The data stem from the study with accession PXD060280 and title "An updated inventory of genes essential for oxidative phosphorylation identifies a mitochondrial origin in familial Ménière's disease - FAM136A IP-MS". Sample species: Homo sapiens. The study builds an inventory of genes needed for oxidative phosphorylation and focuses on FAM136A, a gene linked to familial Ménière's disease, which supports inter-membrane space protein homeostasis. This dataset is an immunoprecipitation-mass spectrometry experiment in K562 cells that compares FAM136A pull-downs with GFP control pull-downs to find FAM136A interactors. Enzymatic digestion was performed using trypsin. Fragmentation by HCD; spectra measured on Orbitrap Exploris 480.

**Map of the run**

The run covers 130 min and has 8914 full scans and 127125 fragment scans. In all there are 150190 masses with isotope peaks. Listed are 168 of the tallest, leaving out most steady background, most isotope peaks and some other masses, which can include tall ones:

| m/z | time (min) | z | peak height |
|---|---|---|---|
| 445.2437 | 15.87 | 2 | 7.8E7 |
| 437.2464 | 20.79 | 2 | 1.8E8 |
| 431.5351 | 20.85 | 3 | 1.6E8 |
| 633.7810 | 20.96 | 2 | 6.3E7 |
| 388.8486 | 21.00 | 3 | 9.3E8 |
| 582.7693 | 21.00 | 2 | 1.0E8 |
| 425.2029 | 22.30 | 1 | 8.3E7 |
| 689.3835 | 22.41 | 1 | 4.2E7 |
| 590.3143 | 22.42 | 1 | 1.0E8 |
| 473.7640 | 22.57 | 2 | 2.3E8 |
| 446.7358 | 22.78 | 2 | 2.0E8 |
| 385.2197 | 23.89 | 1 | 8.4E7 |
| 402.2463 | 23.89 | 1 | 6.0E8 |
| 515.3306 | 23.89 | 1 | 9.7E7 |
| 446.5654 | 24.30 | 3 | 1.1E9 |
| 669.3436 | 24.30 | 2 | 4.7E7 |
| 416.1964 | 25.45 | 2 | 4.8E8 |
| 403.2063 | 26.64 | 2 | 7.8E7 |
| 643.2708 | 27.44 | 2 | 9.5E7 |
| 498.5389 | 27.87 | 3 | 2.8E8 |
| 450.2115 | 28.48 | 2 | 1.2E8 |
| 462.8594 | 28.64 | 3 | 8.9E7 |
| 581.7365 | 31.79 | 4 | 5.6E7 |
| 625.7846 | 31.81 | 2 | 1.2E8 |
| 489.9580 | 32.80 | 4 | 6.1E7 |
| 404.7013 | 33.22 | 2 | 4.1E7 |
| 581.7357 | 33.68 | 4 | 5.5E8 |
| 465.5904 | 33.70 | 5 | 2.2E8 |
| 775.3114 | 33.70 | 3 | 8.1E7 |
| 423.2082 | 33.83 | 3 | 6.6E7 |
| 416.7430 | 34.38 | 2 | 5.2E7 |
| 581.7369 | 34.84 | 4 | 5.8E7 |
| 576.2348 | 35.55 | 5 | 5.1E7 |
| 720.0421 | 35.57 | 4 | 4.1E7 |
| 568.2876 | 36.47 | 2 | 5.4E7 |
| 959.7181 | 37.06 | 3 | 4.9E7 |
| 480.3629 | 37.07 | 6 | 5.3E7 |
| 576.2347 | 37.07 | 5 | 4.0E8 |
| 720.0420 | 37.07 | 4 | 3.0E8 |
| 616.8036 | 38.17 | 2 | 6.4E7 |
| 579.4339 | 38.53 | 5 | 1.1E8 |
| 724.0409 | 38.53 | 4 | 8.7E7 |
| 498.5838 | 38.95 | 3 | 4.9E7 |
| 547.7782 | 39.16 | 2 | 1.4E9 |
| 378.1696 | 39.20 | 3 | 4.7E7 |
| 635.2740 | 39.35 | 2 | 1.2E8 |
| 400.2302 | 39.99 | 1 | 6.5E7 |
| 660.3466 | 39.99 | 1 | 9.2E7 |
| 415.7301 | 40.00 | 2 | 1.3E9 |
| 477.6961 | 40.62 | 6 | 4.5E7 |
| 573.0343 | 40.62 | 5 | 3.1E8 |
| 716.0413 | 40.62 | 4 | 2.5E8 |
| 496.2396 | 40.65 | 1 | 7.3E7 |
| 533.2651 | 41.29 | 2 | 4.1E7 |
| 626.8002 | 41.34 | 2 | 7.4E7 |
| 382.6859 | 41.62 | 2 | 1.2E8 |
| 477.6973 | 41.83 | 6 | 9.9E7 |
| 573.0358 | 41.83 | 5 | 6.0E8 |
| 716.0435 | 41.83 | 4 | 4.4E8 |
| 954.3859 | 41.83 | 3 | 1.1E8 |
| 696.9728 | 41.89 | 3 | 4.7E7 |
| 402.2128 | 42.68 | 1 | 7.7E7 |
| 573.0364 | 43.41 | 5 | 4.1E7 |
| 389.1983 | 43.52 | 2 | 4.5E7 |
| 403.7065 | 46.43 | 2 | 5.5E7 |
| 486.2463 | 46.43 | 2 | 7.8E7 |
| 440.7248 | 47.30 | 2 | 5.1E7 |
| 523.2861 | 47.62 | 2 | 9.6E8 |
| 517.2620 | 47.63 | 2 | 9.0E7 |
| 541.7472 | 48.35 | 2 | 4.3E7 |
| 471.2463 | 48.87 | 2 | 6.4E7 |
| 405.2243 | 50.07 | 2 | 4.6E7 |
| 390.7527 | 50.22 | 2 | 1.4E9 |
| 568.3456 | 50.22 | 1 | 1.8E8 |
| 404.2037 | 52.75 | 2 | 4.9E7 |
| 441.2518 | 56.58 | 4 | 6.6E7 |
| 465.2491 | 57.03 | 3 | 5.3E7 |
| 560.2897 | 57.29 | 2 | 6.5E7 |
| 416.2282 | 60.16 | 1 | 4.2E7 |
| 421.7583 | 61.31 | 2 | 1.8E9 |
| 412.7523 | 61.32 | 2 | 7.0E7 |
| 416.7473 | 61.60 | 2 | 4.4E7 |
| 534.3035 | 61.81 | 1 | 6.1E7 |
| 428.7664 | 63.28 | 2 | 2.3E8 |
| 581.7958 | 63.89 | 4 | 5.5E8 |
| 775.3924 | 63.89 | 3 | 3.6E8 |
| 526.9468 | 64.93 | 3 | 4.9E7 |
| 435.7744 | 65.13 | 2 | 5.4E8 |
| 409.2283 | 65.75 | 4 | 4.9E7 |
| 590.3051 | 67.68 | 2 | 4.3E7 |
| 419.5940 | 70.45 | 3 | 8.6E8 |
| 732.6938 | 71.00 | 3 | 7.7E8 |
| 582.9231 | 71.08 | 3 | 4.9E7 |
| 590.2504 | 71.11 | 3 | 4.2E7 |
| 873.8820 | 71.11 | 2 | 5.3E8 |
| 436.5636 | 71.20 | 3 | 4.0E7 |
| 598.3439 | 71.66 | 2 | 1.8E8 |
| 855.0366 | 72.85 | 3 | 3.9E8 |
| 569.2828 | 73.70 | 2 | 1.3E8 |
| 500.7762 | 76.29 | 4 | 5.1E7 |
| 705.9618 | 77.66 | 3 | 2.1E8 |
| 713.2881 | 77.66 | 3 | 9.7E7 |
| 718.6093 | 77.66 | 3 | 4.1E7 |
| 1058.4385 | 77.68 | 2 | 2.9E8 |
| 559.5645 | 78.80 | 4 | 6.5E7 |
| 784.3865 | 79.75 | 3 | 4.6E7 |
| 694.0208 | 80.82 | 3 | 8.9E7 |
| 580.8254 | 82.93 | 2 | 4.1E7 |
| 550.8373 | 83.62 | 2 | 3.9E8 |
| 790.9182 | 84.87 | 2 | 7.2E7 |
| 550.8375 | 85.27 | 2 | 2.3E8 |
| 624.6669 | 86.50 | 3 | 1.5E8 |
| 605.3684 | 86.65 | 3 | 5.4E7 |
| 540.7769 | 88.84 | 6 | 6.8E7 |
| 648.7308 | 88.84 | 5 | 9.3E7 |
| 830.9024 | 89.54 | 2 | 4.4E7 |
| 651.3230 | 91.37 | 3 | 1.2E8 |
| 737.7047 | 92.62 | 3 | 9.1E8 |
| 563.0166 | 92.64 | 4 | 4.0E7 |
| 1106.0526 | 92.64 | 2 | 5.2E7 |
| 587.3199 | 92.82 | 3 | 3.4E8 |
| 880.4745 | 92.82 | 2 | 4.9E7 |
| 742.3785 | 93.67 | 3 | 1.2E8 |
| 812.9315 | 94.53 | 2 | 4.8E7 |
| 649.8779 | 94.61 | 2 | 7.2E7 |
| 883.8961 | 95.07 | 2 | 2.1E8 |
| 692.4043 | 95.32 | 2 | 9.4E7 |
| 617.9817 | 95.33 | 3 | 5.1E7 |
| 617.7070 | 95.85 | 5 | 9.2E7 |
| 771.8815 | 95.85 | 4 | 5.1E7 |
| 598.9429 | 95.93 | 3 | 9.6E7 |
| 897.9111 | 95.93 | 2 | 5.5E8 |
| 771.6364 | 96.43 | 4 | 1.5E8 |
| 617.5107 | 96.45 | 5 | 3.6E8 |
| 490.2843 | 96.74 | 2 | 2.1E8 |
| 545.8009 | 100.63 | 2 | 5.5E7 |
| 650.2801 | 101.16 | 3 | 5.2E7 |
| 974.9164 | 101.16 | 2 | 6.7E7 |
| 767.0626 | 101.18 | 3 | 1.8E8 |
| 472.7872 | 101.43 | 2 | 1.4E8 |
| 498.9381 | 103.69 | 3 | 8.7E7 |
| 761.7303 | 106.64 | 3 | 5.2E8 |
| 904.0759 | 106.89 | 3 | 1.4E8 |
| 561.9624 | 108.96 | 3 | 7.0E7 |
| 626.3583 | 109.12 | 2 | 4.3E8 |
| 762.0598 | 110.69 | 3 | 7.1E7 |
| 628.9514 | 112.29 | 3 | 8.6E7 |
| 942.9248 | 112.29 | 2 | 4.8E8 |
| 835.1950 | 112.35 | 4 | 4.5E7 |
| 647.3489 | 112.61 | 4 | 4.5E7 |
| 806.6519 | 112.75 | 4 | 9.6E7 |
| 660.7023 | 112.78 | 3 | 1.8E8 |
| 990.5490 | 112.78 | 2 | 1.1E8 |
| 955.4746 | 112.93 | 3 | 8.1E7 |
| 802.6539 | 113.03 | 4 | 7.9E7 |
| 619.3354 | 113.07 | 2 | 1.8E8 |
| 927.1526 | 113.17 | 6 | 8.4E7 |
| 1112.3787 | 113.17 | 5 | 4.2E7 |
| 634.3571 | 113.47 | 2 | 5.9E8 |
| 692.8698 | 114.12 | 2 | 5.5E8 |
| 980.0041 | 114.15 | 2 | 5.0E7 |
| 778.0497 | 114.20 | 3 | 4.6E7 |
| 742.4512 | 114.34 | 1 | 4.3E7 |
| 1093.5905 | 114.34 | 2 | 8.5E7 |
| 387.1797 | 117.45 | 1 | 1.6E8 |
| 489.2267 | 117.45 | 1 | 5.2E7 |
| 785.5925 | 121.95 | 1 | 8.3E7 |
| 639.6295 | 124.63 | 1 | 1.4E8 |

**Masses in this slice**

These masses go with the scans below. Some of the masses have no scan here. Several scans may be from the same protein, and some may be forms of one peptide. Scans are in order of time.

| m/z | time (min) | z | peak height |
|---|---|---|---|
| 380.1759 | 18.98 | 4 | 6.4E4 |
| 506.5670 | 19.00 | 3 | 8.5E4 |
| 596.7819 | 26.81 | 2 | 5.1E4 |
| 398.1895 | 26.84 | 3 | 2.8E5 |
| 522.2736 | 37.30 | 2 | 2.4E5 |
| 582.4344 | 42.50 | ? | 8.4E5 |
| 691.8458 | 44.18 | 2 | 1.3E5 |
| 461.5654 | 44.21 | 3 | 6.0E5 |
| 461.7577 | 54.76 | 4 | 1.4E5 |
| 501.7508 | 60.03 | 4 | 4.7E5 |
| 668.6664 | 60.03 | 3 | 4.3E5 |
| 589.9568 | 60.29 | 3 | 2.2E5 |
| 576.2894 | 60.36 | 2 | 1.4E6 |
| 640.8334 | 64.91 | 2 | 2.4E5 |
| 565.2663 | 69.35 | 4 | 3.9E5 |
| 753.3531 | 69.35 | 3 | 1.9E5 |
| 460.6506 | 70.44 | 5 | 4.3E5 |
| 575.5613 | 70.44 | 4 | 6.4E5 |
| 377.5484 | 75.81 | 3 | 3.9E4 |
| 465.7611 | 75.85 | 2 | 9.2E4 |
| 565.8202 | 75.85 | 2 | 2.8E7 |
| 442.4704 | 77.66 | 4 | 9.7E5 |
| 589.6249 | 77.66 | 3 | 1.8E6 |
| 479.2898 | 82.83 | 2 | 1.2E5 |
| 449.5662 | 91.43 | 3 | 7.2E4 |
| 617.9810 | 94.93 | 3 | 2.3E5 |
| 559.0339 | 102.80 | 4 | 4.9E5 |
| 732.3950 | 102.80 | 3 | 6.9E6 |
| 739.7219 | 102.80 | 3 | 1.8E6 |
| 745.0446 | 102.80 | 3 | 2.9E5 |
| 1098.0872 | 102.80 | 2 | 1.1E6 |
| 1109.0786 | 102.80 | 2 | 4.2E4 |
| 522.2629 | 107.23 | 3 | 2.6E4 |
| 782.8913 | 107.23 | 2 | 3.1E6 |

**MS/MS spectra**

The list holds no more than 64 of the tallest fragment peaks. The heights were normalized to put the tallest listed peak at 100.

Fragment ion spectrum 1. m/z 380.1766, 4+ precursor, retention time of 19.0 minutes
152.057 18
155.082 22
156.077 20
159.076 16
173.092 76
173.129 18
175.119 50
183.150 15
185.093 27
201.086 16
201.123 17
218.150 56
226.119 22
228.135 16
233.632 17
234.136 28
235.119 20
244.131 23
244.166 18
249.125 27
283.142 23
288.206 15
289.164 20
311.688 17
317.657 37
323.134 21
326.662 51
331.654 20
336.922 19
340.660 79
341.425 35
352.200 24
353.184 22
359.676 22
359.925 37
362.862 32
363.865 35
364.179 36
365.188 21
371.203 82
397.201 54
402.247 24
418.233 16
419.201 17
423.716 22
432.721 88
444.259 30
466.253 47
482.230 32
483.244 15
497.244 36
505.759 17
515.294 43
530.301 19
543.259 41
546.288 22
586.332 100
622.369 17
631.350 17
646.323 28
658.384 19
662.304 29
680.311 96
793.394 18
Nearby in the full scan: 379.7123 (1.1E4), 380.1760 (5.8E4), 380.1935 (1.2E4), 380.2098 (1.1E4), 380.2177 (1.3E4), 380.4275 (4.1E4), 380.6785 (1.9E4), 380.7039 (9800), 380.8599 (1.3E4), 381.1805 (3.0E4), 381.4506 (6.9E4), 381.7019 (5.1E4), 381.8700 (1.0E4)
Annotated peaks:
- 201.123: y2-17
- 218.150: y2
- 331.654: b5-18^2
- 340.660: b5^2
- 364.179: parent-64^4
- 365.188: y3
- 397.201: b6^2
- 423.716: b7-18^2
- 432.721: b7^2
- 497.244: b8^2
- 543.259: b4
- 662.304: b5-18
- 680.311: b5
- 793.394: b6
ID: EREQHIAEC(+57.02)M(+15.99)AK (99%)

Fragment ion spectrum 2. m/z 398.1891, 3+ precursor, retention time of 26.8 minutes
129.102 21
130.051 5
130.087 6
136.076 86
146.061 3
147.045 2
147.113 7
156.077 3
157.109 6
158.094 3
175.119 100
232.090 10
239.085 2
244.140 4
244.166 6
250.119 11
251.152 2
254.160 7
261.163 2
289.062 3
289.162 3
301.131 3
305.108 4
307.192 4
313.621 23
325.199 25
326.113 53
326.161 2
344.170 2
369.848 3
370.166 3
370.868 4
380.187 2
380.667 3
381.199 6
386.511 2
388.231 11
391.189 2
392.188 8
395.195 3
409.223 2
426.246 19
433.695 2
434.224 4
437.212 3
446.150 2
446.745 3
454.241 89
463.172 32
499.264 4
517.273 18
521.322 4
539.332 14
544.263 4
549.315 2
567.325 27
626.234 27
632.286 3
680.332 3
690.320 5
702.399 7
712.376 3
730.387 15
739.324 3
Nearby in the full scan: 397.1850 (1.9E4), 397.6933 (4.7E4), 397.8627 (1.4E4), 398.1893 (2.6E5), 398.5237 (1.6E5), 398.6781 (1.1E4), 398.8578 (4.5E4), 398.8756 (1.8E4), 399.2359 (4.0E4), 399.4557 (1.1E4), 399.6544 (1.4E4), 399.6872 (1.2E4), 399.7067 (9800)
Annotated peaks:
- 136.076: Y immonium
- 157.109: y1-18
- 158.094: y1-17
- 175.119: y1
- 232.090: y3^2
- 254.160: b2
- 289.062: internal-HC(+47.98)
- 301.131: internal-YH
- 305.108: y4-17^2
- 307.192: b3-18
- 313.621: y4^2
- 325.199: b3
- 326.113: y2
- 370.166: y5^2
- 392.188: parent-18^3
- 426.246: a4
- 434.224: b7^2
- 437.212: b4-17
- 446.150: y3-17
- 454.241: b4
- 463.172: y3
- 539.332: a5
- 549.315: b5-18
- 567.325: b5
- 626.234: y4
- 702.399: a6
- 712.376: b6-18
- 730.387: b6
- 739.324: y5
ID: RPAEIYHC(+47.98)R (90%)

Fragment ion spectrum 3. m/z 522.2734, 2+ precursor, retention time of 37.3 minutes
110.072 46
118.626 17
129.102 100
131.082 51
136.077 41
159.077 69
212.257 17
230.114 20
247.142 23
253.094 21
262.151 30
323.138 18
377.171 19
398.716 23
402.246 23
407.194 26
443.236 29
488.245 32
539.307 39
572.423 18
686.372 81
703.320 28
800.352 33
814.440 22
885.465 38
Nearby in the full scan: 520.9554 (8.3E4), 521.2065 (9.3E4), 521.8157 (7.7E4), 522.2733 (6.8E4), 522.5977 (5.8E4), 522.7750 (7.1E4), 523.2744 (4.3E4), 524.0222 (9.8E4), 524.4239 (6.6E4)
Annotated peaks:
- 110.072: H immonium
- 131.082: a2
- 159.077: b2
- 230.114: b3
- 402.246: y3
- 443.236: y7^2
- 539.307: y4
- 686.372: y5
- 814.440: y6
- 885.465: y7
ID: SAAQFHNLR (99%)

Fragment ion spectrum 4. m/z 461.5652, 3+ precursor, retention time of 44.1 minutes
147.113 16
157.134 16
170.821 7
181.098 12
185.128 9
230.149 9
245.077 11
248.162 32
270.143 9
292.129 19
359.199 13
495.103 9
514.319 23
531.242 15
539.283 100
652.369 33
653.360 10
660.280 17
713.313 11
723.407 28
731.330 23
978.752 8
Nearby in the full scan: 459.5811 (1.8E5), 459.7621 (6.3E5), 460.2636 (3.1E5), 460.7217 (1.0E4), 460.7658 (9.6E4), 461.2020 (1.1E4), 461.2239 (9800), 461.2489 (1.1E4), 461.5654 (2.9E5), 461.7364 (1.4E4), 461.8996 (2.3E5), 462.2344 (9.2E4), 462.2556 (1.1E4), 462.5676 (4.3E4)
Annotated peaks:
- 147.113: y1
- 157.134: internal-AL-28
- 185.128: internal-AL
- 230.149: y2-18
- 245.077: internal-DE
- 248.162: y2
- 270.143: y4^2
- 292.129: internal-YQ
- 359.199: y3-17
- 531.242: b5
- 539.283: y4
- 652.369: y5
- 660.280: b6
- 713.313: b7-18
- 723.407: y6
- 731.330: b7
ID: SKDEAEALYQTK (99%)

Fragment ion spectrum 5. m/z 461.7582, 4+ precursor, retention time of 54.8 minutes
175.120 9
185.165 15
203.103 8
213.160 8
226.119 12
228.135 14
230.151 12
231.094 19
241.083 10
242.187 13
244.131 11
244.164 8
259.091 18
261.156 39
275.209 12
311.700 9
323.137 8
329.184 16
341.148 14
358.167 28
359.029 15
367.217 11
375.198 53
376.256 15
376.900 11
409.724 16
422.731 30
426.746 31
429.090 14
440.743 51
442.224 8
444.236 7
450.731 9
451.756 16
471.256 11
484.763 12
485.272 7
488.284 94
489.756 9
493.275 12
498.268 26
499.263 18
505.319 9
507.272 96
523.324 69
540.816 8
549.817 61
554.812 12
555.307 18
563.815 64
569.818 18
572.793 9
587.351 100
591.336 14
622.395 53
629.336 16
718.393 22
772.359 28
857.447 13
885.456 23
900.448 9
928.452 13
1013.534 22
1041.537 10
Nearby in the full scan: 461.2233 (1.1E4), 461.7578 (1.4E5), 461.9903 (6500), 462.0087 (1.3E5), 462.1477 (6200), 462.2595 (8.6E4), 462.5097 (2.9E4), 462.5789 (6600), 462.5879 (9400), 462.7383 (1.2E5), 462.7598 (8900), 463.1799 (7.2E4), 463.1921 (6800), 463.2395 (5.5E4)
Annotated peaks:
- 185.165: internal-VL-28
- 213.160: internal-VL
- 228.135: internal-LN
- 230.151: internal-KT
- 242.187: b2
- 244.131: y2-17
- 261.156: y2
- 358.167: y3-17
- 375.198: y3
- 471.256: y4-17
- 488.284: y4
- 498.268: b8-18^2
- 507.272: b8^2
- 554.812: b9-18^2
- 555.307: b9-17^2
- 563.815: b9^2
- 587.351: y5
- 629.336: b10^2
- 718.393: y6
- 857.447: y14-17^2
- 1013.534: b8
ID: IKTQEREQIMVLNNK (99%)

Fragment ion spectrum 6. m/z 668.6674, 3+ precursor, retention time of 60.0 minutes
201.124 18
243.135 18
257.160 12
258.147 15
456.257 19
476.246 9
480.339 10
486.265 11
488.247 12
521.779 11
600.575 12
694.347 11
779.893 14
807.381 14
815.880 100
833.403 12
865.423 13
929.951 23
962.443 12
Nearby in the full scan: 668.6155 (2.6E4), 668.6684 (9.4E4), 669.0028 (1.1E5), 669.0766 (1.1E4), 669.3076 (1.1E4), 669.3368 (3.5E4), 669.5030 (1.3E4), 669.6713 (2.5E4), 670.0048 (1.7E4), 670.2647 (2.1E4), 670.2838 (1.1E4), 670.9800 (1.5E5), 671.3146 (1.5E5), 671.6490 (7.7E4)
Annotated peaks:
- 243.135: b4^2
- 257.160: y2-18
- 258.147: y2-17
- 456.257: b8^2
- 521.779: b9^2
- 694.347: b12^2
- 815.880: b14^2
- 833.403: y7
- 865.423: b15^2
- 962.443: y8
ID: RRGDALIEMESEQDVQK (90%)

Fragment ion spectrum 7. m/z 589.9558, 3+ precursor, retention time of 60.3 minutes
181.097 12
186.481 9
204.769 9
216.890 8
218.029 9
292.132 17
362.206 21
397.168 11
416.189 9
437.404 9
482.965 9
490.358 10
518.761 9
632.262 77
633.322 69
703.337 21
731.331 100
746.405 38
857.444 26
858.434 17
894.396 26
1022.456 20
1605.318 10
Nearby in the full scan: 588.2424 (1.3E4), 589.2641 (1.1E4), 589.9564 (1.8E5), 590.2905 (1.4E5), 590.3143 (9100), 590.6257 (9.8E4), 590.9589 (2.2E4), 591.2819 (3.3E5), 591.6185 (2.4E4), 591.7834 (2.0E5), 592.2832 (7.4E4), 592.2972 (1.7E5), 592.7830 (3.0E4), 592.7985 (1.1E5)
Annotated peaks:
- 292.132: internal-YQ
- 362.206: y3
- 416.189: b4
- 632.262: b6
- 633.322: y6
- 703.337: a7
- 731.331: b7
- 746.405: y7
- 857.444: y8-17
- 894.396: b8
- 1022.456: b9
ID: RSGDSEVYQLGDVSQK (90%)

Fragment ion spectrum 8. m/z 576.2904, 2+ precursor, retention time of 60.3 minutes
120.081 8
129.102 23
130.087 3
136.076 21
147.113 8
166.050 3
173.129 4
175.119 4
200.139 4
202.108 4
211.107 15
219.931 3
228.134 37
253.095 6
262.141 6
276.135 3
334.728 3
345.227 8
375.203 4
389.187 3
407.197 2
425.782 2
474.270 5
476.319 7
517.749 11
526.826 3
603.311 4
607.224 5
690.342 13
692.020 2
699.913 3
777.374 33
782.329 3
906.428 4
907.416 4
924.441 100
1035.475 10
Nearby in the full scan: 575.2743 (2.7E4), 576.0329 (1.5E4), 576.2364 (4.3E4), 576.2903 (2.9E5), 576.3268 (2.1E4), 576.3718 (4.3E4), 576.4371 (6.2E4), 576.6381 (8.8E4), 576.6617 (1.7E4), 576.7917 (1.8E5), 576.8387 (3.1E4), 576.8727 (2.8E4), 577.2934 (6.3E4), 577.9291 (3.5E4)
Annotated peaks:
- 120.081: F immonium
- 175.119: y1
- 200.139: a2
- 211.107: b2-17
- 228.134: b2
- 276.135: internal-QF
- 345.227: y3
- 375.203: b3
- 389.187: y7^2
- 474.270: y4
- 517.749: y9-18^2
- 603.311: y5
- 690.342: y6
- 777.374: y7
- 906.428: y8-18
- 907.416: y8-17
- 924.441: y8
- 1035.475: y9-17
ID: VQFSSEEGLR (99%)

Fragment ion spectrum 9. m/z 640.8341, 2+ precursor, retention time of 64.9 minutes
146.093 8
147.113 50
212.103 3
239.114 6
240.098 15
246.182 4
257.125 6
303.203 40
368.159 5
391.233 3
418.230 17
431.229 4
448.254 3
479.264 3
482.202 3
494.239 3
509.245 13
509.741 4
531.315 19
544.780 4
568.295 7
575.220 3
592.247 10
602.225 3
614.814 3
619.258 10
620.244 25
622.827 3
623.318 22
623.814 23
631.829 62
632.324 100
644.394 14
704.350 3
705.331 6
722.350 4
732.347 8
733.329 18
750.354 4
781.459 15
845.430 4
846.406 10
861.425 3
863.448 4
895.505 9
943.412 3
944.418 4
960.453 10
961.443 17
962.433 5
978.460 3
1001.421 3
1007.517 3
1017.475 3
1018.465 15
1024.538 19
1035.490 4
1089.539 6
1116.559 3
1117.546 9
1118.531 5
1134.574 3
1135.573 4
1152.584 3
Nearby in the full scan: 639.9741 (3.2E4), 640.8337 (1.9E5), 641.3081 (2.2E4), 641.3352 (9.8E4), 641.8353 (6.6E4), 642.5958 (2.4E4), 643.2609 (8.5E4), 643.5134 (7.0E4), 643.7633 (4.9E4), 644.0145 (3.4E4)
Annotated peaks:
- 147.113: y1
- 239.114: b2-18
- 240.098: b2-17
- 246.182: y2
- 257.125: b2
- 303.203: y3
- 368.159: b3-18
- 391.233: y7^2
- 418.230: y4
- 448.254: y8^2
- 479.264: internal-HIID
- 482.202: b4-18
- 494.239: internal-ENHI
- 509.245: b9-18^2
- 509.741: b9-17^2
- 531.315: y5
- 568.295: y10-17^2
- 619.258: b5-18
- 620.244: b5-17
- 631.829: parent-18^2
- 632.324: parent-17^2
- 644.394: y6
- 732.347: b6-18
- 733.329: b6-17
- 750.354: b6
- 781.459: y7
- 845.430: b7-18
- 846.406: b7-17
- 863.448: b7
- 895.505: y8
- 960.453: b8-18
- 961.443: b8-17
- 978.460: b8
- 1007.517: y9-17
- 1017.475: b9-18
- 1018.465: b9-17
- 1024.538: y9
- 1035.490: b9
- 1116.559: b10-18
- 1135.573: y10-17
ID: QQENHIIDGVK (99%)

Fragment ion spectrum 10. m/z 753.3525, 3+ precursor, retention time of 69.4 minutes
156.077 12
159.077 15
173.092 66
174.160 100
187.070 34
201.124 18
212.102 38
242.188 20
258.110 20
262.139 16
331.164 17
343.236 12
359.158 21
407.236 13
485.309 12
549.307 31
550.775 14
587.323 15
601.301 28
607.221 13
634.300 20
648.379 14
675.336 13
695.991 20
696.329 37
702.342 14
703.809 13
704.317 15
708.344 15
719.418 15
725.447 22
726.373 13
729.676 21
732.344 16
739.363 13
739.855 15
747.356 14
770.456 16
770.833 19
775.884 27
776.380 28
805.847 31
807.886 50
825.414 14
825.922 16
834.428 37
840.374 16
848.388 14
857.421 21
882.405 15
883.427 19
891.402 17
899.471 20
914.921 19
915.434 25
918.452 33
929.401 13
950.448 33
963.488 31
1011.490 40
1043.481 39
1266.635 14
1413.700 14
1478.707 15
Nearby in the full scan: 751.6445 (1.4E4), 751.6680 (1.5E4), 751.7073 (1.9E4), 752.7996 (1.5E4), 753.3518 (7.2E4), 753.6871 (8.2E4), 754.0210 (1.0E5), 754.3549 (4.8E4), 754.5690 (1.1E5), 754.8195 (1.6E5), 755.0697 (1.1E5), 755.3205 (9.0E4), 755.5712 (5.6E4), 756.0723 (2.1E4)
Annotated peaks:
- 173.092: b2
- 212.102: b3-18
- 242.188: y2-18
- 258.110: internal-GEA
- 331.164: a4
- 343.236: y3-64
- 359.158: b4
- 407.236: y3
- 485.309: y5-64
- 549.307: y5
- 550.775: y10^2
- 601.301: y11^2
- 648.379: y6
- 695.991: y19^3
- 696.329: y19^3+i
- 703.809: b13-18^2
- 704.317: b13-18^2+i
- 719.418: y7
- 729.676: y20^3
- 739.363: y13^2
- 747.356: parent-18^3
- 775.884: y14-64^2
- 776.380: y14-64^2+i
- 805.847: b15^2
- 807.886: y14^2
- 834.428: y8
- 857.421: y15^2
- 914.921: y16^2
- 918.452: y17-64^2
- 950.448: y17^2
- 963.488: y9
- 1011.490: y19-64^2
- 1043.481: y19^2
- 1266.635: y12-64
- 1413.700: y13-64
ID: ATGEADVHFETHEDAVAAM(+15.99)LK (99%)

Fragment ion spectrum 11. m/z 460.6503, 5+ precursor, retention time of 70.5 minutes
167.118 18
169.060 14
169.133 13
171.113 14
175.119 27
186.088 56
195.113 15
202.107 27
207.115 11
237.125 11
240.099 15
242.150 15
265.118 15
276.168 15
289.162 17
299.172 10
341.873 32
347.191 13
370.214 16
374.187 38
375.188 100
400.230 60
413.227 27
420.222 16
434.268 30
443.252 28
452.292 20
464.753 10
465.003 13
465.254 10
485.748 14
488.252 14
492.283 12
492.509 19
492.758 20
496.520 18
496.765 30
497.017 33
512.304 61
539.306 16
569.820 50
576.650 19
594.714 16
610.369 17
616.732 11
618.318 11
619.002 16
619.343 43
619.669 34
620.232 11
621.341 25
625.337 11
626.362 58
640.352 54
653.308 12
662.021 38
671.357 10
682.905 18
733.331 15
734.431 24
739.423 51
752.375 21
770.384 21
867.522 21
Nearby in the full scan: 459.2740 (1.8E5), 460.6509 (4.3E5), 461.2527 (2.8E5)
Annotated peaks:
- 169.060: b2-17
- 175.119: y1
- 186.088: b2
- 207.115: y3^2
- 276.168: y2
- 299.172: b3
- 341.873: y9^3
- 370.214: y6^2
- 413.227: y3
- 539.306: y14^3
- 569.820: y10^2
- 626.362: y11^2
- 640.352: y5
- 682.905: y12^2
- 739.423: y6
- 867.522: y7
ID: NALQQENHIIDGVKVQVHTR (99%)

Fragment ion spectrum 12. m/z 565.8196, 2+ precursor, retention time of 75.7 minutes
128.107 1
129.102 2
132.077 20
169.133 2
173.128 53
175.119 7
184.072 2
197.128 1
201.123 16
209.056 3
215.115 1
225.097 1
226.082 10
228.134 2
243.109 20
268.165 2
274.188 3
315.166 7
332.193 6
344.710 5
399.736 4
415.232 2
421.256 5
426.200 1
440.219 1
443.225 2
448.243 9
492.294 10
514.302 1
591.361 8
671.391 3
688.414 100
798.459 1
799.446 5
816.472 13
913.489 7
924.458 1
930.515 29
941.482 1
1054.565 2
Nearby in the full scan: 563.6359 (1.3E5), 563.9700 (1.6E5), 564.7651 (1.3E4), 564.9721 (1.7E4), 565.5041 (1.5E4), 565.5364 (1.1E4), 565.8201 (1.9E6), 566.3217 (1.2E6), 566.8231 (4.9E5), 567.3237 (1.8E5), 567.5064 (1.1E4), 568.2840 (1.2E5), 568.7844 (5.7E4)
Annotated peaks:
- 169.133: internal-PV-28
- 173.128: a2
- 175.119: y1
- 197.128: internal-PV
- 201.123: b2
- 215.115: internal-NQ-28
- 228.134: internal-IN
- 243.109: internal-NQ
- 268.165: internal-PVA
- 274.188: y2
- 315.166: b3
- 344.710: y6^2
- 415.232: a4
- 421.256: y3
- 426.200: b4-17
- 443.225: b4
- 492.294: y4
- 514.302: internal-PVAFV
- 591.361: y5
- 671.391: y6-17
- 688.414: y6
- 799.446: y7-17
- 816.472: y7
- 913.489: y8-17
- 930.515: y8
ID: SINQPVAFVR (99%)

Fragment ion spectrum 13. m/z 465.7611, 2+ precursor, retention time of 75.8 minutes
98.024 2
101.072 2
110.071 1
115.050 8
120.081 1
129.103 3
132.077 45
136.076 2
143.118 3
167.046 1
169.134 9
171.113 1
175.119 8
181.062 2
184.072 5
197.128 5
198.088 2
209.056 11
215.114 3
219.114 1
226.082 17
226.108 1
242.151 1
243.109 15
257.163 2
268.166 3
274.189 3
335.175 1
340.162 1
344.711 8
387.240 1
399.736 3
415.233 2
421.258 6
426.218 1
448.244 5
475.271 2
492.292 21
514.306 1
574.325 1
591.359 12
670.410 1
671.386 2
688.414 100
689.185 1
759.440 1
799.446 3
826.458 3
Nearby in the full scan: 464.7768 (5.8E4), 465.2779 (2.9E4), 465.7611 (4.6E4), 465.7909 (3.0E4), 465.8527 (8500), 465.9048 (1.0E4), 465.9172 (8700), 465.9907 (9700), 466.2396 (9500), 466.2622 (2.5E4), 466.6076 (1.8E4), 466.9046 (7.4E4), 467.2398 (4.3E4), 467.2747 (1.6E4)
Relative to scan 12, this peptide measures about 200.12 Da lighter. The two peak together, so the shorter may have broken off the longer in the ion source. Shared peaks include scan 12's y1, y2, y3, y4, y5, y6 and y6^2. Moved by the same mass: scan 12's b4 to 243.109 (b2 here).
Annotated peaks:
- 101.072: Q immonium
- 120.081: F immonium
- 143.118: internal-VA-28
- 169.134: internal-PV-28
- 171.113: internal-VA
- 175.119: y1
- 197.128: internal-PV
- 215.114: a2
- 219.114: internal-AF
- 226.082: b2-17
- 243.109: b2
- 257.163: y2-17
- 268.166: internal-PVA
- 274.189: y2
- 340.162: b3
- 344.711: y6^2
- 415.233: internal-PVAF
- 421.258: y3
- 475.271: y4-17
- 492.292: y4
- 514.306: internal-PVAFV
- 591.359: y5
- 671.386: y6-17
- 688.414: y6
- 799.446: y7-17
ID: NQPVAFVR (99%)

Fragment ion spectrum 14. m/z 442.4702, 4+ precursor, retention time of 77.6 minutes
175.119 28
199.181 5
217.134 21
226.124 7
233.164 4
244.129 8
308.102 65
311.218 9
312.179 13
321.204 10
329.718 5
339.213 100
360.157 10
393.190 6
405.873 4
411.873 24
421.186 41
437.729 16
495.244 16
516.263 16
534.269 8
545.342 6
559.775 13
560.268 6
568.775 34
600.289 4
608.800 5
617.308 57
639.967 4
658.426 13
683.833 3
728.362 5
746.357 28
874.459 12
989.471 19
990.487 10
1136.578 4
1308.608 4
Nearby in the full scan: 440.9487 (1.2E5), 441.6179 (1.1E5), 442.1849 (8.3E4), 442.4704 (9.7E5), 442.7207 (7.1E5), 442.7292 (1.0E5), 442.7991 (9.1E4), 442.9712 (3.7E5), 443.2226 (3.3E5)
Annotated peaks:
- 175.119: y1
- 244.129: internal-DK
- 308.102: b2
- 312.179: y2
- 360.157: internal-PFD
- 393.190: a3
- 411.873: y10^3
- 421.186: b3
- 437.729: y7^2
- 495.244: y8^2
- 516.263: y4
- 534.269: b4
- 559.775: y9-18^2
- 560.268: y9-17^2
- 568.775: y9^2
- 600.289: y5-17
- 608.800: y10-17^2
- 617.308: y5
- 728.362: b12^2
- 746.357: y6
- 874.459: y7
- 989.471: y8
- 1308.608: b11
ID: RC(+47.98)ILPFDKETGFHR (85%); else something else (15%)

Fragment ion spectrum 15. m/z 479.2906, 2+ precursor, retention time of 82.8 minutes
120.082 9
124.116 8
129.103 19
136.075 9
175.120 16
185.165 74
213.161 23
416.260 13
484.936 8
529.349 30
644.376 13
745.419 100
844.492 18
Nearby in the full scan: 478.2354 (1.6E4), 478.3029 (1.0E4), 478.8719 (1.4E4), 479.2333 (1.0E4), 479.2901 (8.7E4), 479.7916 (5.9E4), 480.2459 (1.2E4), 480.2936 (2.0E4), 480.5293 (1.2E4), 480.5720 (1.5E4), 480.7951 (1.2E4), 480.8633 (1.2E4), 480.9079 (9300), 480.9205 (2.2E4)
Annotated peaks:
- 175.120: y1
- 185.165: a2
- 213.161: b2
- 416.260: y3
- 529.349: y4
- 644.376: y5
- 745.419: y6
- 844.492: y7
ID: LVTDLLQR (99%)

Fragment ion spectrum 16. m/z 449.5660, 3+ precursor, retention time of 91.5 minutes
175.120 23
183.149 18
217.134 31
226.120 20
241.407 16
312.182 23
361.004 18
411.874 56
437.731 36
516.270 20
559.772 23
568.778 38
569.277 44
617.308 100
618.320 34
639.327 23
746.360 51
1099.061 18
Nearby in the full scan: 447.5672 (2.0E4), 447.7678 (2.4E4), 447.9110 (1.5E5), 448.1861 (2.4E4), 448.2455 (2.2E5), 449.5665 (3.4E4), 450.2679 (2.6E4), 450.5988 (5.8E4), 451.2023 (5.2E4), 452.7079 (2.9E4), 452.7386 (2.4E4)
Against scan 14, the neutral mass is about 420.18 Da lighter. The peaks in common include that scan's y1, y2, y4, y6, y7^2, y9^2 and y10^3.
Annotated peaks:
- 175.120: y1
- 183.149: a2
- 312.182: y2
- 411.874: y10^3
- 437.731: y7^2
- 516.270: y4
- 559.772: y9-18^2
- 568.778: y9^2
- 569.277: y9^2+i
- 746.360: y6
ID: LPFDKETGFHR (99%)

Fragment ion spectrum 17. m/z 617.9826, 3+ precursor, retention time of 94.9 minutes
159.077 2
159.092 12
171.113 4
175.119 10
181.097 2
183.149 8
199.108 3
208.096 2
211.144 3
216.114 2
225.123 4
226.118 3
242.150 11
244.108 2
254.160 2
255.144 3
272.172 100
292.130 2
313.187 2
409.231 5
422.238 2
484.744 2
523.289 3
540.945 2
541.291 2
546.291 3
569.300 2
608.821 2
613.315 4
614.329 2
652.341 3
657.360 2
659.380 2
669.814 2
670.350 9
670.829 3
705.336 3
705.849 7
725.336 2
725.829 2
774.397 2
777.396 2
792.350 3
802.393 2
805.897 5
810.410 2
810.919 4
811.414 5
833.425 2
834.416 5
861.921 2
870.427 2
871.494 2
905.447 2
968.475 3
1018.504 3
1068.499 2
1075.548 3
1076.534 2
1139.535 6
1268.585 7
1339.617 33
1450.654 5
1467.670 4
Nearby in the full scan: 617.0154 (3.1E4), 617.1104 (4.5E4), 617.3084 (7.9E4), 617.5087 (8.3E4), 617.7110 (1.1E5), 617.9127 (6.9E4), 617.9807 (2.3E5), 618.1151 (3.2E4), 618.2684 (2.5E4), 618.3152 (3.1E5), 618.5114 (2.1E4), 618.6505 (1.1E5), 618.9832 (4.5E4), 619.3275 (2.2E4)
Annotated peaks:
- 171.113: internal-LG
- 175.119: y1
- 225.123: b2-17
- 242.150: b2
- 254.160: y2-18
- 255.144: y2-17
- 272.172: y2
- 292.130: internal-YQ
- 313.187: b3
- 614.329: y5
- 705.849: y12^2
- 777.396: y6
- 792.350: b7
- 805.897: y14^2
- 834.416: y7
- 905.447: b8
- 1018.504: b9
- 1075.548: b10
ID: LQAEAQELLGYQVDPR plus a sodium ion in place of a proton (+21.982 Da), site not determined (90%)

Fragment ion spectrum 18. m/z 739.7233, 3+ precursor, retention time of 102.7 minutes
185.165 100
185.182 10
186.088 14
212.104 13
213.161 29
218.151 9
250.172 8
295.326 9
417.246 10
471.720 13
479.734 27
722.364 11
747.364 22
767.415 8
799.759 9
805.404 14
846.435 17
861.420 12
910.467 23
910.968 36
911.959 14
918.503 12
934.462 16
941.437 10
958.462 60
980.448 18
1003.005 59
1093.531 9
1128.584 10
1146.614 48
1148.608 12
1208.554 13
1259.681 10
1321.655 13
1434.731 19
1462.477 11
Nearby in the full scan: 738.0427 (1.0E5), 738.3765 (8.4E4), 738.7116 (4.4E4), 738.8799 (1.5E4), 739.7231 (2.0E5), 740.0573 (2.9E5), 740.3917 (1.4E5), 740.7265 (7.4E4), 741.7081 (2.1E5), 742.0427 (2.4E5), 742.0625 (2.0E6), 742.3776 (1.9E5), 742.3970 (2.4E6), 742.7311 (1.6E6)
Annotated peaks:
- 185.165: a2
- 186.088: internal-GQ
- 212.104: internal-PN
- 213.161: b2
- 218.151: y2
- 417.246: y4
- 479.734: y10^2
- 747.364: y8
- 846.435: y17^2
- 861.420: y9
- 910.467: y19^2
- 910.968: y19^2+i
- 941.437: y10-17
- 958.462: y10
- 1003.005: y21^2
- 1146.614: b12
- 1208.554: y12
- 1321.655: y13
- 1434.731: y14
ID: LVGQGASAVLLDLPNSGGEAQAK + a sodium ion in place of a proton (+21.982 Da) (site open) (90%)

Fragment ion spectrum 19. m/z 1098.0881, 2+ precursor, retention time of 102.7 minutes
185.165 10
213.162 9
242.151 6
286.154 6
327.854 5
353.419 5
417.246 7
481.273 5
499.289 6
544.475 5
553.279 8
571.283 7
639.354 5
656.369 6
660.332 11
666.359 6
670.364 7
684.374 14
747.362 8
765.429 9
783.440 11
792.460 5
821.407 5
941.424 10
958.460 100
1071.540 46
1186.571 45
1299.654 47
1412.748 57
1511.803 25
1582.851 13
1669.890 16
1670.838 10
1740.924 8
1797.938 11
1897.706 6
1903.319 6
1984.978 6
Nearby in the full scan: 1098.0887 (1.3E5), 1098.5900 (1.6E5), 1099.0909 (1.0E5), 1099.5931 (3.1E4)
Relative to scan 18, this peptide measures about 21.99 Da lighter. Shared peaks include scan 18's b2, y4, y8 and y10. Shifted by that mass: scan 18's y12 to 1186.571, y13 to 1299.654, y14 to 1412.748.
Annotated peaks:
- 185.165: a2
- 213.162: b2
- 417.246: y4
- 660.332: y7
- 666.359: b8-18
- 684.374: b8
- 747.362: y8
- 765.429: b9-18
- 783.440: b9
- 941.424: y10-17
- 958.460: y10
- 1071.540: y11
- 1186.571: y12
- 1299.654: y13
- 1412.748: y14
- 1511.803: y15
- 1582.851: y16
- 1669.890: y17
- 1740.924: y18
- 1797.938: y19
ID: LVGQGASAVLLDLPNSGGEAQAK (99%)

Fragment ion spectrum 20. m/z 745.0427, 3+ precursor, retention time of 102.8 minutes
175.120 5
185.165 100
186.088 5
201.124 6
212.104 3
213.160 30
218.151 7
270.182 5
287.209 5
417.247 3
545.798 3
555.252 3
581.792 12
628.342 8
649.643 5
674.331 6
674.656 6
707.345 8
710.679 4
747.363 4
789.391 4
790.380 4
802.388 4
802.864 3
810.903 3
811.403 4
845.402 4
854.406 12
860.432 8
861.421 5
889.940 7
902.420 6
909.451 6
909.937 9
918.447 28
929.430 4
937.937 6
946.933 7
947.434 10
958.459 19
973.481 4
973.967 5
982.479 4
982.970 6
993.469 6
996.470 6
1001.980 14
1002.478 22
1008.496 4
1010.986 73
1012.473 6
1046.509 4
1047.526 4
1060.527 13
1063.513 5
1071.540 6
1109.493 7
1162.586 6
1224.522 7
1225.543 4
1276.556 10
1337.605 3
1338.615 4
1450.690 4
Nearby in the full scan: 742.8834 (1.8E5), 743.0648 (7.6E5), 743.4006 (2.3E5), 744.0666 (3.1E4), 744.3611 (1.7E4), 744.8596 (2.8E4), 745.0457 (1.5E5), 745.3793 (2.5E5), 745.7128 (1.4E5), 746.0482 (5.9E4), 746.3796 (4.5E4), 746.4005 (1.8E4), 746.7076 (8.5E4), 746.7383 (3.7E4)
Relative to scan 19, the neutral mass is about 37.94 Da heavier. The peaks in common include scan 19's b2, y4, y8, y10 and y11. Shifted by that mass: scan 19's y12 to 1224.522, y13 to 1337.605, y14 to 1450.690.
Annotated peaks:
- 185.165: a2
- 186.088: internal-GQ
- 201.124: y2-17
- 212.104: internal-PN
- 213.160: b2
- 218.151: y2
- 270.182: b3
- 417.247: y4
- 674.331: y21^3
- 747.363: y8
- 802.388: y16-17^2
- 810.903: y16^2
- 811.403: y16^2+i
- 845.402: y17-18^2
- 854.406: y17^2
- 861.421: y9
- 889.940: y18^2
- 909.451: y19-18^2
- 909.937: y19-17^2
- 918.447: y19^2
- 958.459: y10
- 973.481: y20-18^2
- 973.967: y20-17^2
- 982.479: y20^2
- 1001.980: y21-18^2
- 1002.478: y21-17^2
- 1010.986: y21^2
- 1060.527: y22^2
- 1071.540: y11
- 1162.586: b12
- 1224.522: y12
- 1337.605: y13
- 1338.615: y13+i
- 1450.690: y14
ID: LVGQGASAVLLDLPNSGGEAQAK + a calcium ion in place of two protons (+37.947 Da) (site open) (90%)

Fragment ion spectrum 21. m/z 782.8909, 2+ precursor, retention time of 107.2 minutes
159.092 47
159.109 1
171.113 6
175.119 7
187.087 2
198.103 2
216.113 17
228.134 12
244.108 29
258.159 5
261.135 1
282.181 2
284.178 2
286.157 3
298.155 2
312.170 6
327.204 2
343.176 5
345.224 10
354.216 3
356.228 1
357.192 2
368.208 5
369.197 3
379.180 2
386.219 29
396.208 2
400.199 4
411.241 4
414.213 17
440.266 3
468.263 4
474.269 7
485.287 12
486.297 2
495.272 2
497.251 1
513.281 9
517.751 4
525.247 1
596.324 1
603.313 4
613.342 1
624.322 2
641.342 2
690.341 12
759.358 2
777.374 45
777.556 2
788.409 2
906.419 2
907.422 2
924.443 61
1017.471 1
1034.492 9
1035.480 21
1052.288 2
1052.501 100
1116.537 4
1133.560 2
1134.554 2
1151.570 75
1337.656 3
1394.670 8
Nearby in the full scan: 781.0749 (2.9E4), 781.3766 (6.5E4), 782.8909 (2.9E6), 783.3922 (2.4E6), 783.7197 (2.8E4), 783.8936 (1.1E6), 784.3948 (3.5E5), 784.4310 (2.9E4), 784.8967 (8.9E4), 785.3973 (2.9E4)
Relative to scan 8, the neutral mass is about 413.20 Da heavier. Recurring here: that scan's y1, y3, y4, y5, y6, y7 and y8. Shifted by that mass: scan 8's b2 to 641.342 (b6 here), b3 to 788.409 (b7 here).
Annotated peaks:
- 159.092: W immonium
- 171.113: b2
- 175.119: y1
- 216.113: internal-GW-28
- 228.134: b3
- 244.108: internal-GW
- 258.159: internal-WV-28
- 286.157: internal-WV
- 343.176: internal-GWV
- 345.224: y3
- 357.192: internal-LGW
- 386.219: a4
- 414.213: b4
- 474.269: y4
- 485.287: a5
- 495.272: b5-18
- 513.281: b5
- 517.751: y9-18^2
- 603.313: y5
- 613.342: a6
- 641.342: b6
- 690.341: y6
- 759.358: y7-18
- 777.374: y7
- 788.409: b7
- 907.422: y8-17
- 924.443: y8
- 1034.492: y9-18
- 1035.480: y9-17
- 1052.501: y9
- 1133.560: y10-18
- 1134.554: y10-18+i
- 1151.570: y10
- 1337.656: y11
- 1394.670: y12
ID: GLGWVQFSSEEGLR (99%)

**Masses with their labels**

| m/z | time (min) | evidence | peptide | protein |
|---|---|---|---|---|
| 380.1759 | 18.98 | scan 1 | EREQHIAEC(+57.02)M(+15.99)AK | GADD45GIP1 |
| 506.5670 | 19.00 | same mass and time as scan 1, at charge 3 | EREQHIAEC(+57.02)M(+15.99)AK | GADD45GIP1 |
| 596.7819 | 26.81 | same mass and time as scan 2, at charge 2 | RPAEIYHC(+47.98)R | MRPL22 |
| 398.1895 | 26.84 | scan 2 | RPAEIYHC(+47.98)R | MRPL22 |
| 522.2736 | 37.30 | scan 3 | SAAQFHNLR | PTCD1 |
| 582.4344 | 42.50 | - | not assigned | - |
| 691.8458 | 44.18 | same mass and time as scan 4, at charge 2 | SKDEAEALYQTK | KRT77 (or a close relative) |
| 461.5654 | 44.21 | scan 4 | SKDEAEALYQTK | KRT77 (or a close relative) |
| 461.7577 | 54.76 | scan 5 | IKTQEREQIMVLNNK | KRT77 (or a close relative) |
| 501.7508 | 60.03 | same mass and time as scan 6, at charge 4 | RRGDALIEMESEQDVQK | GRSF1 |
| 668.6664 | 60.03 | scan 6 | RRGDALIEMESEQDVQK | GRSF1 |
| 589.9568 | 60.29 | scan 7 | RSGDSEVYQLGDVSQK | SSBP1 |
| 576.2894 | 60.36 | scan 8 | VQFSSEEGLR | SLIRP |
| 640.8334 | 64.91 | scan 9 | QQENHIIDGVK | SLIRP |
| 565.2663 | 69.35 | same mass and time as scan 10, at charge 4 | ATGEADVHFETHEDAVAAM(+15.99)LK | GRSF1 |
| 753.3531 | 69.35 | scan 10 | ATGEADVHFETHEDAVAAM(+15.99)LK | GRSF1 |
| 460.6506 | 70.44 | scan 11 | NALQQENHIIDGVKVQVHTR | SLIRP |
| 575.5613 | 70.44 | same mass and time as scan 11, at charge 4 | NALQQENHIIDGVKVQVHTR | SLIRP |
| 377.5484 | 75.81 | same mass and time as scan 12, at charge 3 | SINQPVAFVR | SLIRP |
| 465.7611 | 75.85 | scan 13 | NQPVAFVR | SLIRP |
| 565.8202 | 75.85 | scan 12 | SINQPVAFVR | SLIRP |
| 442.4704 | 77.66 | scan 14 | RC(+47.98)ILPFDKETGFHR | SLIRP |
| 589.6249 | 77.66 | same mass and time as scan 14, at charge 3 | RC(+47.98)ILPFDKETGFHR | SLIRP |
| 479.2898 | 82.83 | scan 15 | LVTDLLQR | IKBIP |
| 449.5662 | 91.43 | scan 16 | LPFDKETGFHR | SLIRP |
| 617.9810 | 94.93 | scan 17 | LQAEAQELLGYQVDPR with a sodium ion in place of a proton (+21.982 Da); the site is not settled | GADD45GIP1 |
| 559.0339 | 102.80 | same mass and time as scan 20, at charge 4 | LVGQGASAVLLDLPNSGGEAQAK and a calcium ion in place of two protons (+37.947 Da), position not fixed by the fragments | HSD17B10 |
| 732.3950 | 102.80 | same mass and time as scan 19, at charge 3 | LVGQGASAVLLDLPNSGGEAQAK | HSD17B10 |
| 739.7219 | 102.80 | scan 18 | LVGQGASAVLLDLPNSGGEAQAK with a sodium ion in place of a proton (+21.982 Da); the site is not settled | HSD17B10 |
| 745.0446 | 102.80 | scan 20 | LVGQGASAVLLDLPNSGGEAQAK with a calcium ion in place of two protons (+37.947 Da); the site is not settled | HSD17B10 |
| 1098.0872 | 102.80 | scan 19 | LVGQGASAVLLDLPNSGGEAQAK | HSD17B10 |
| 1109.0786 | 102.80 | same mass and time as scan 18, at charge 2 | LVGQGASAVLLDLPNSGGEAQAK plus a sodium ion in place of a proton (+21.982 Da), site not determined | HSD17B10 |
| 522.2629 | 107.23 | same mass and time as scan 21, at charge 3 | GLGWVQFSSEEGLR | SLIRP |
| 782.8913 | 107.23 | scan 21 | GLGWVQFSSEEGLR | SLIRP |

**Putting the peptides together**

- Scans 1 and 17: 2 peptides of Large ribosomal subunit protein mL64 (GADD45GIP1, Q8TAE8). These scans cover residues 116-127 and 156-171 of its 222 residues.
- Scans 4 and 5: 2 peptides of Keratin, type II cytoskeletal 1b (KRT77, Q7Z794). These scans cover residues 160-174 and 349-360 of its 578 residues.
- Scans 6 and 10: 2 peptides of G-rich sequence factor 1 (GRSF1, Q12849). These scans cover residues 192-208 and 439-459 of its 480 residues.
- Scans 8, 9, 11, 12, 13, 14, 16 and 21: 8 peptides of SRA stem-loop-interacting RNA-binding protein, mitochondrial (SLIRP, Q9GZT3). These scans cover residues 15-24 and 47-94 of its 109 residues.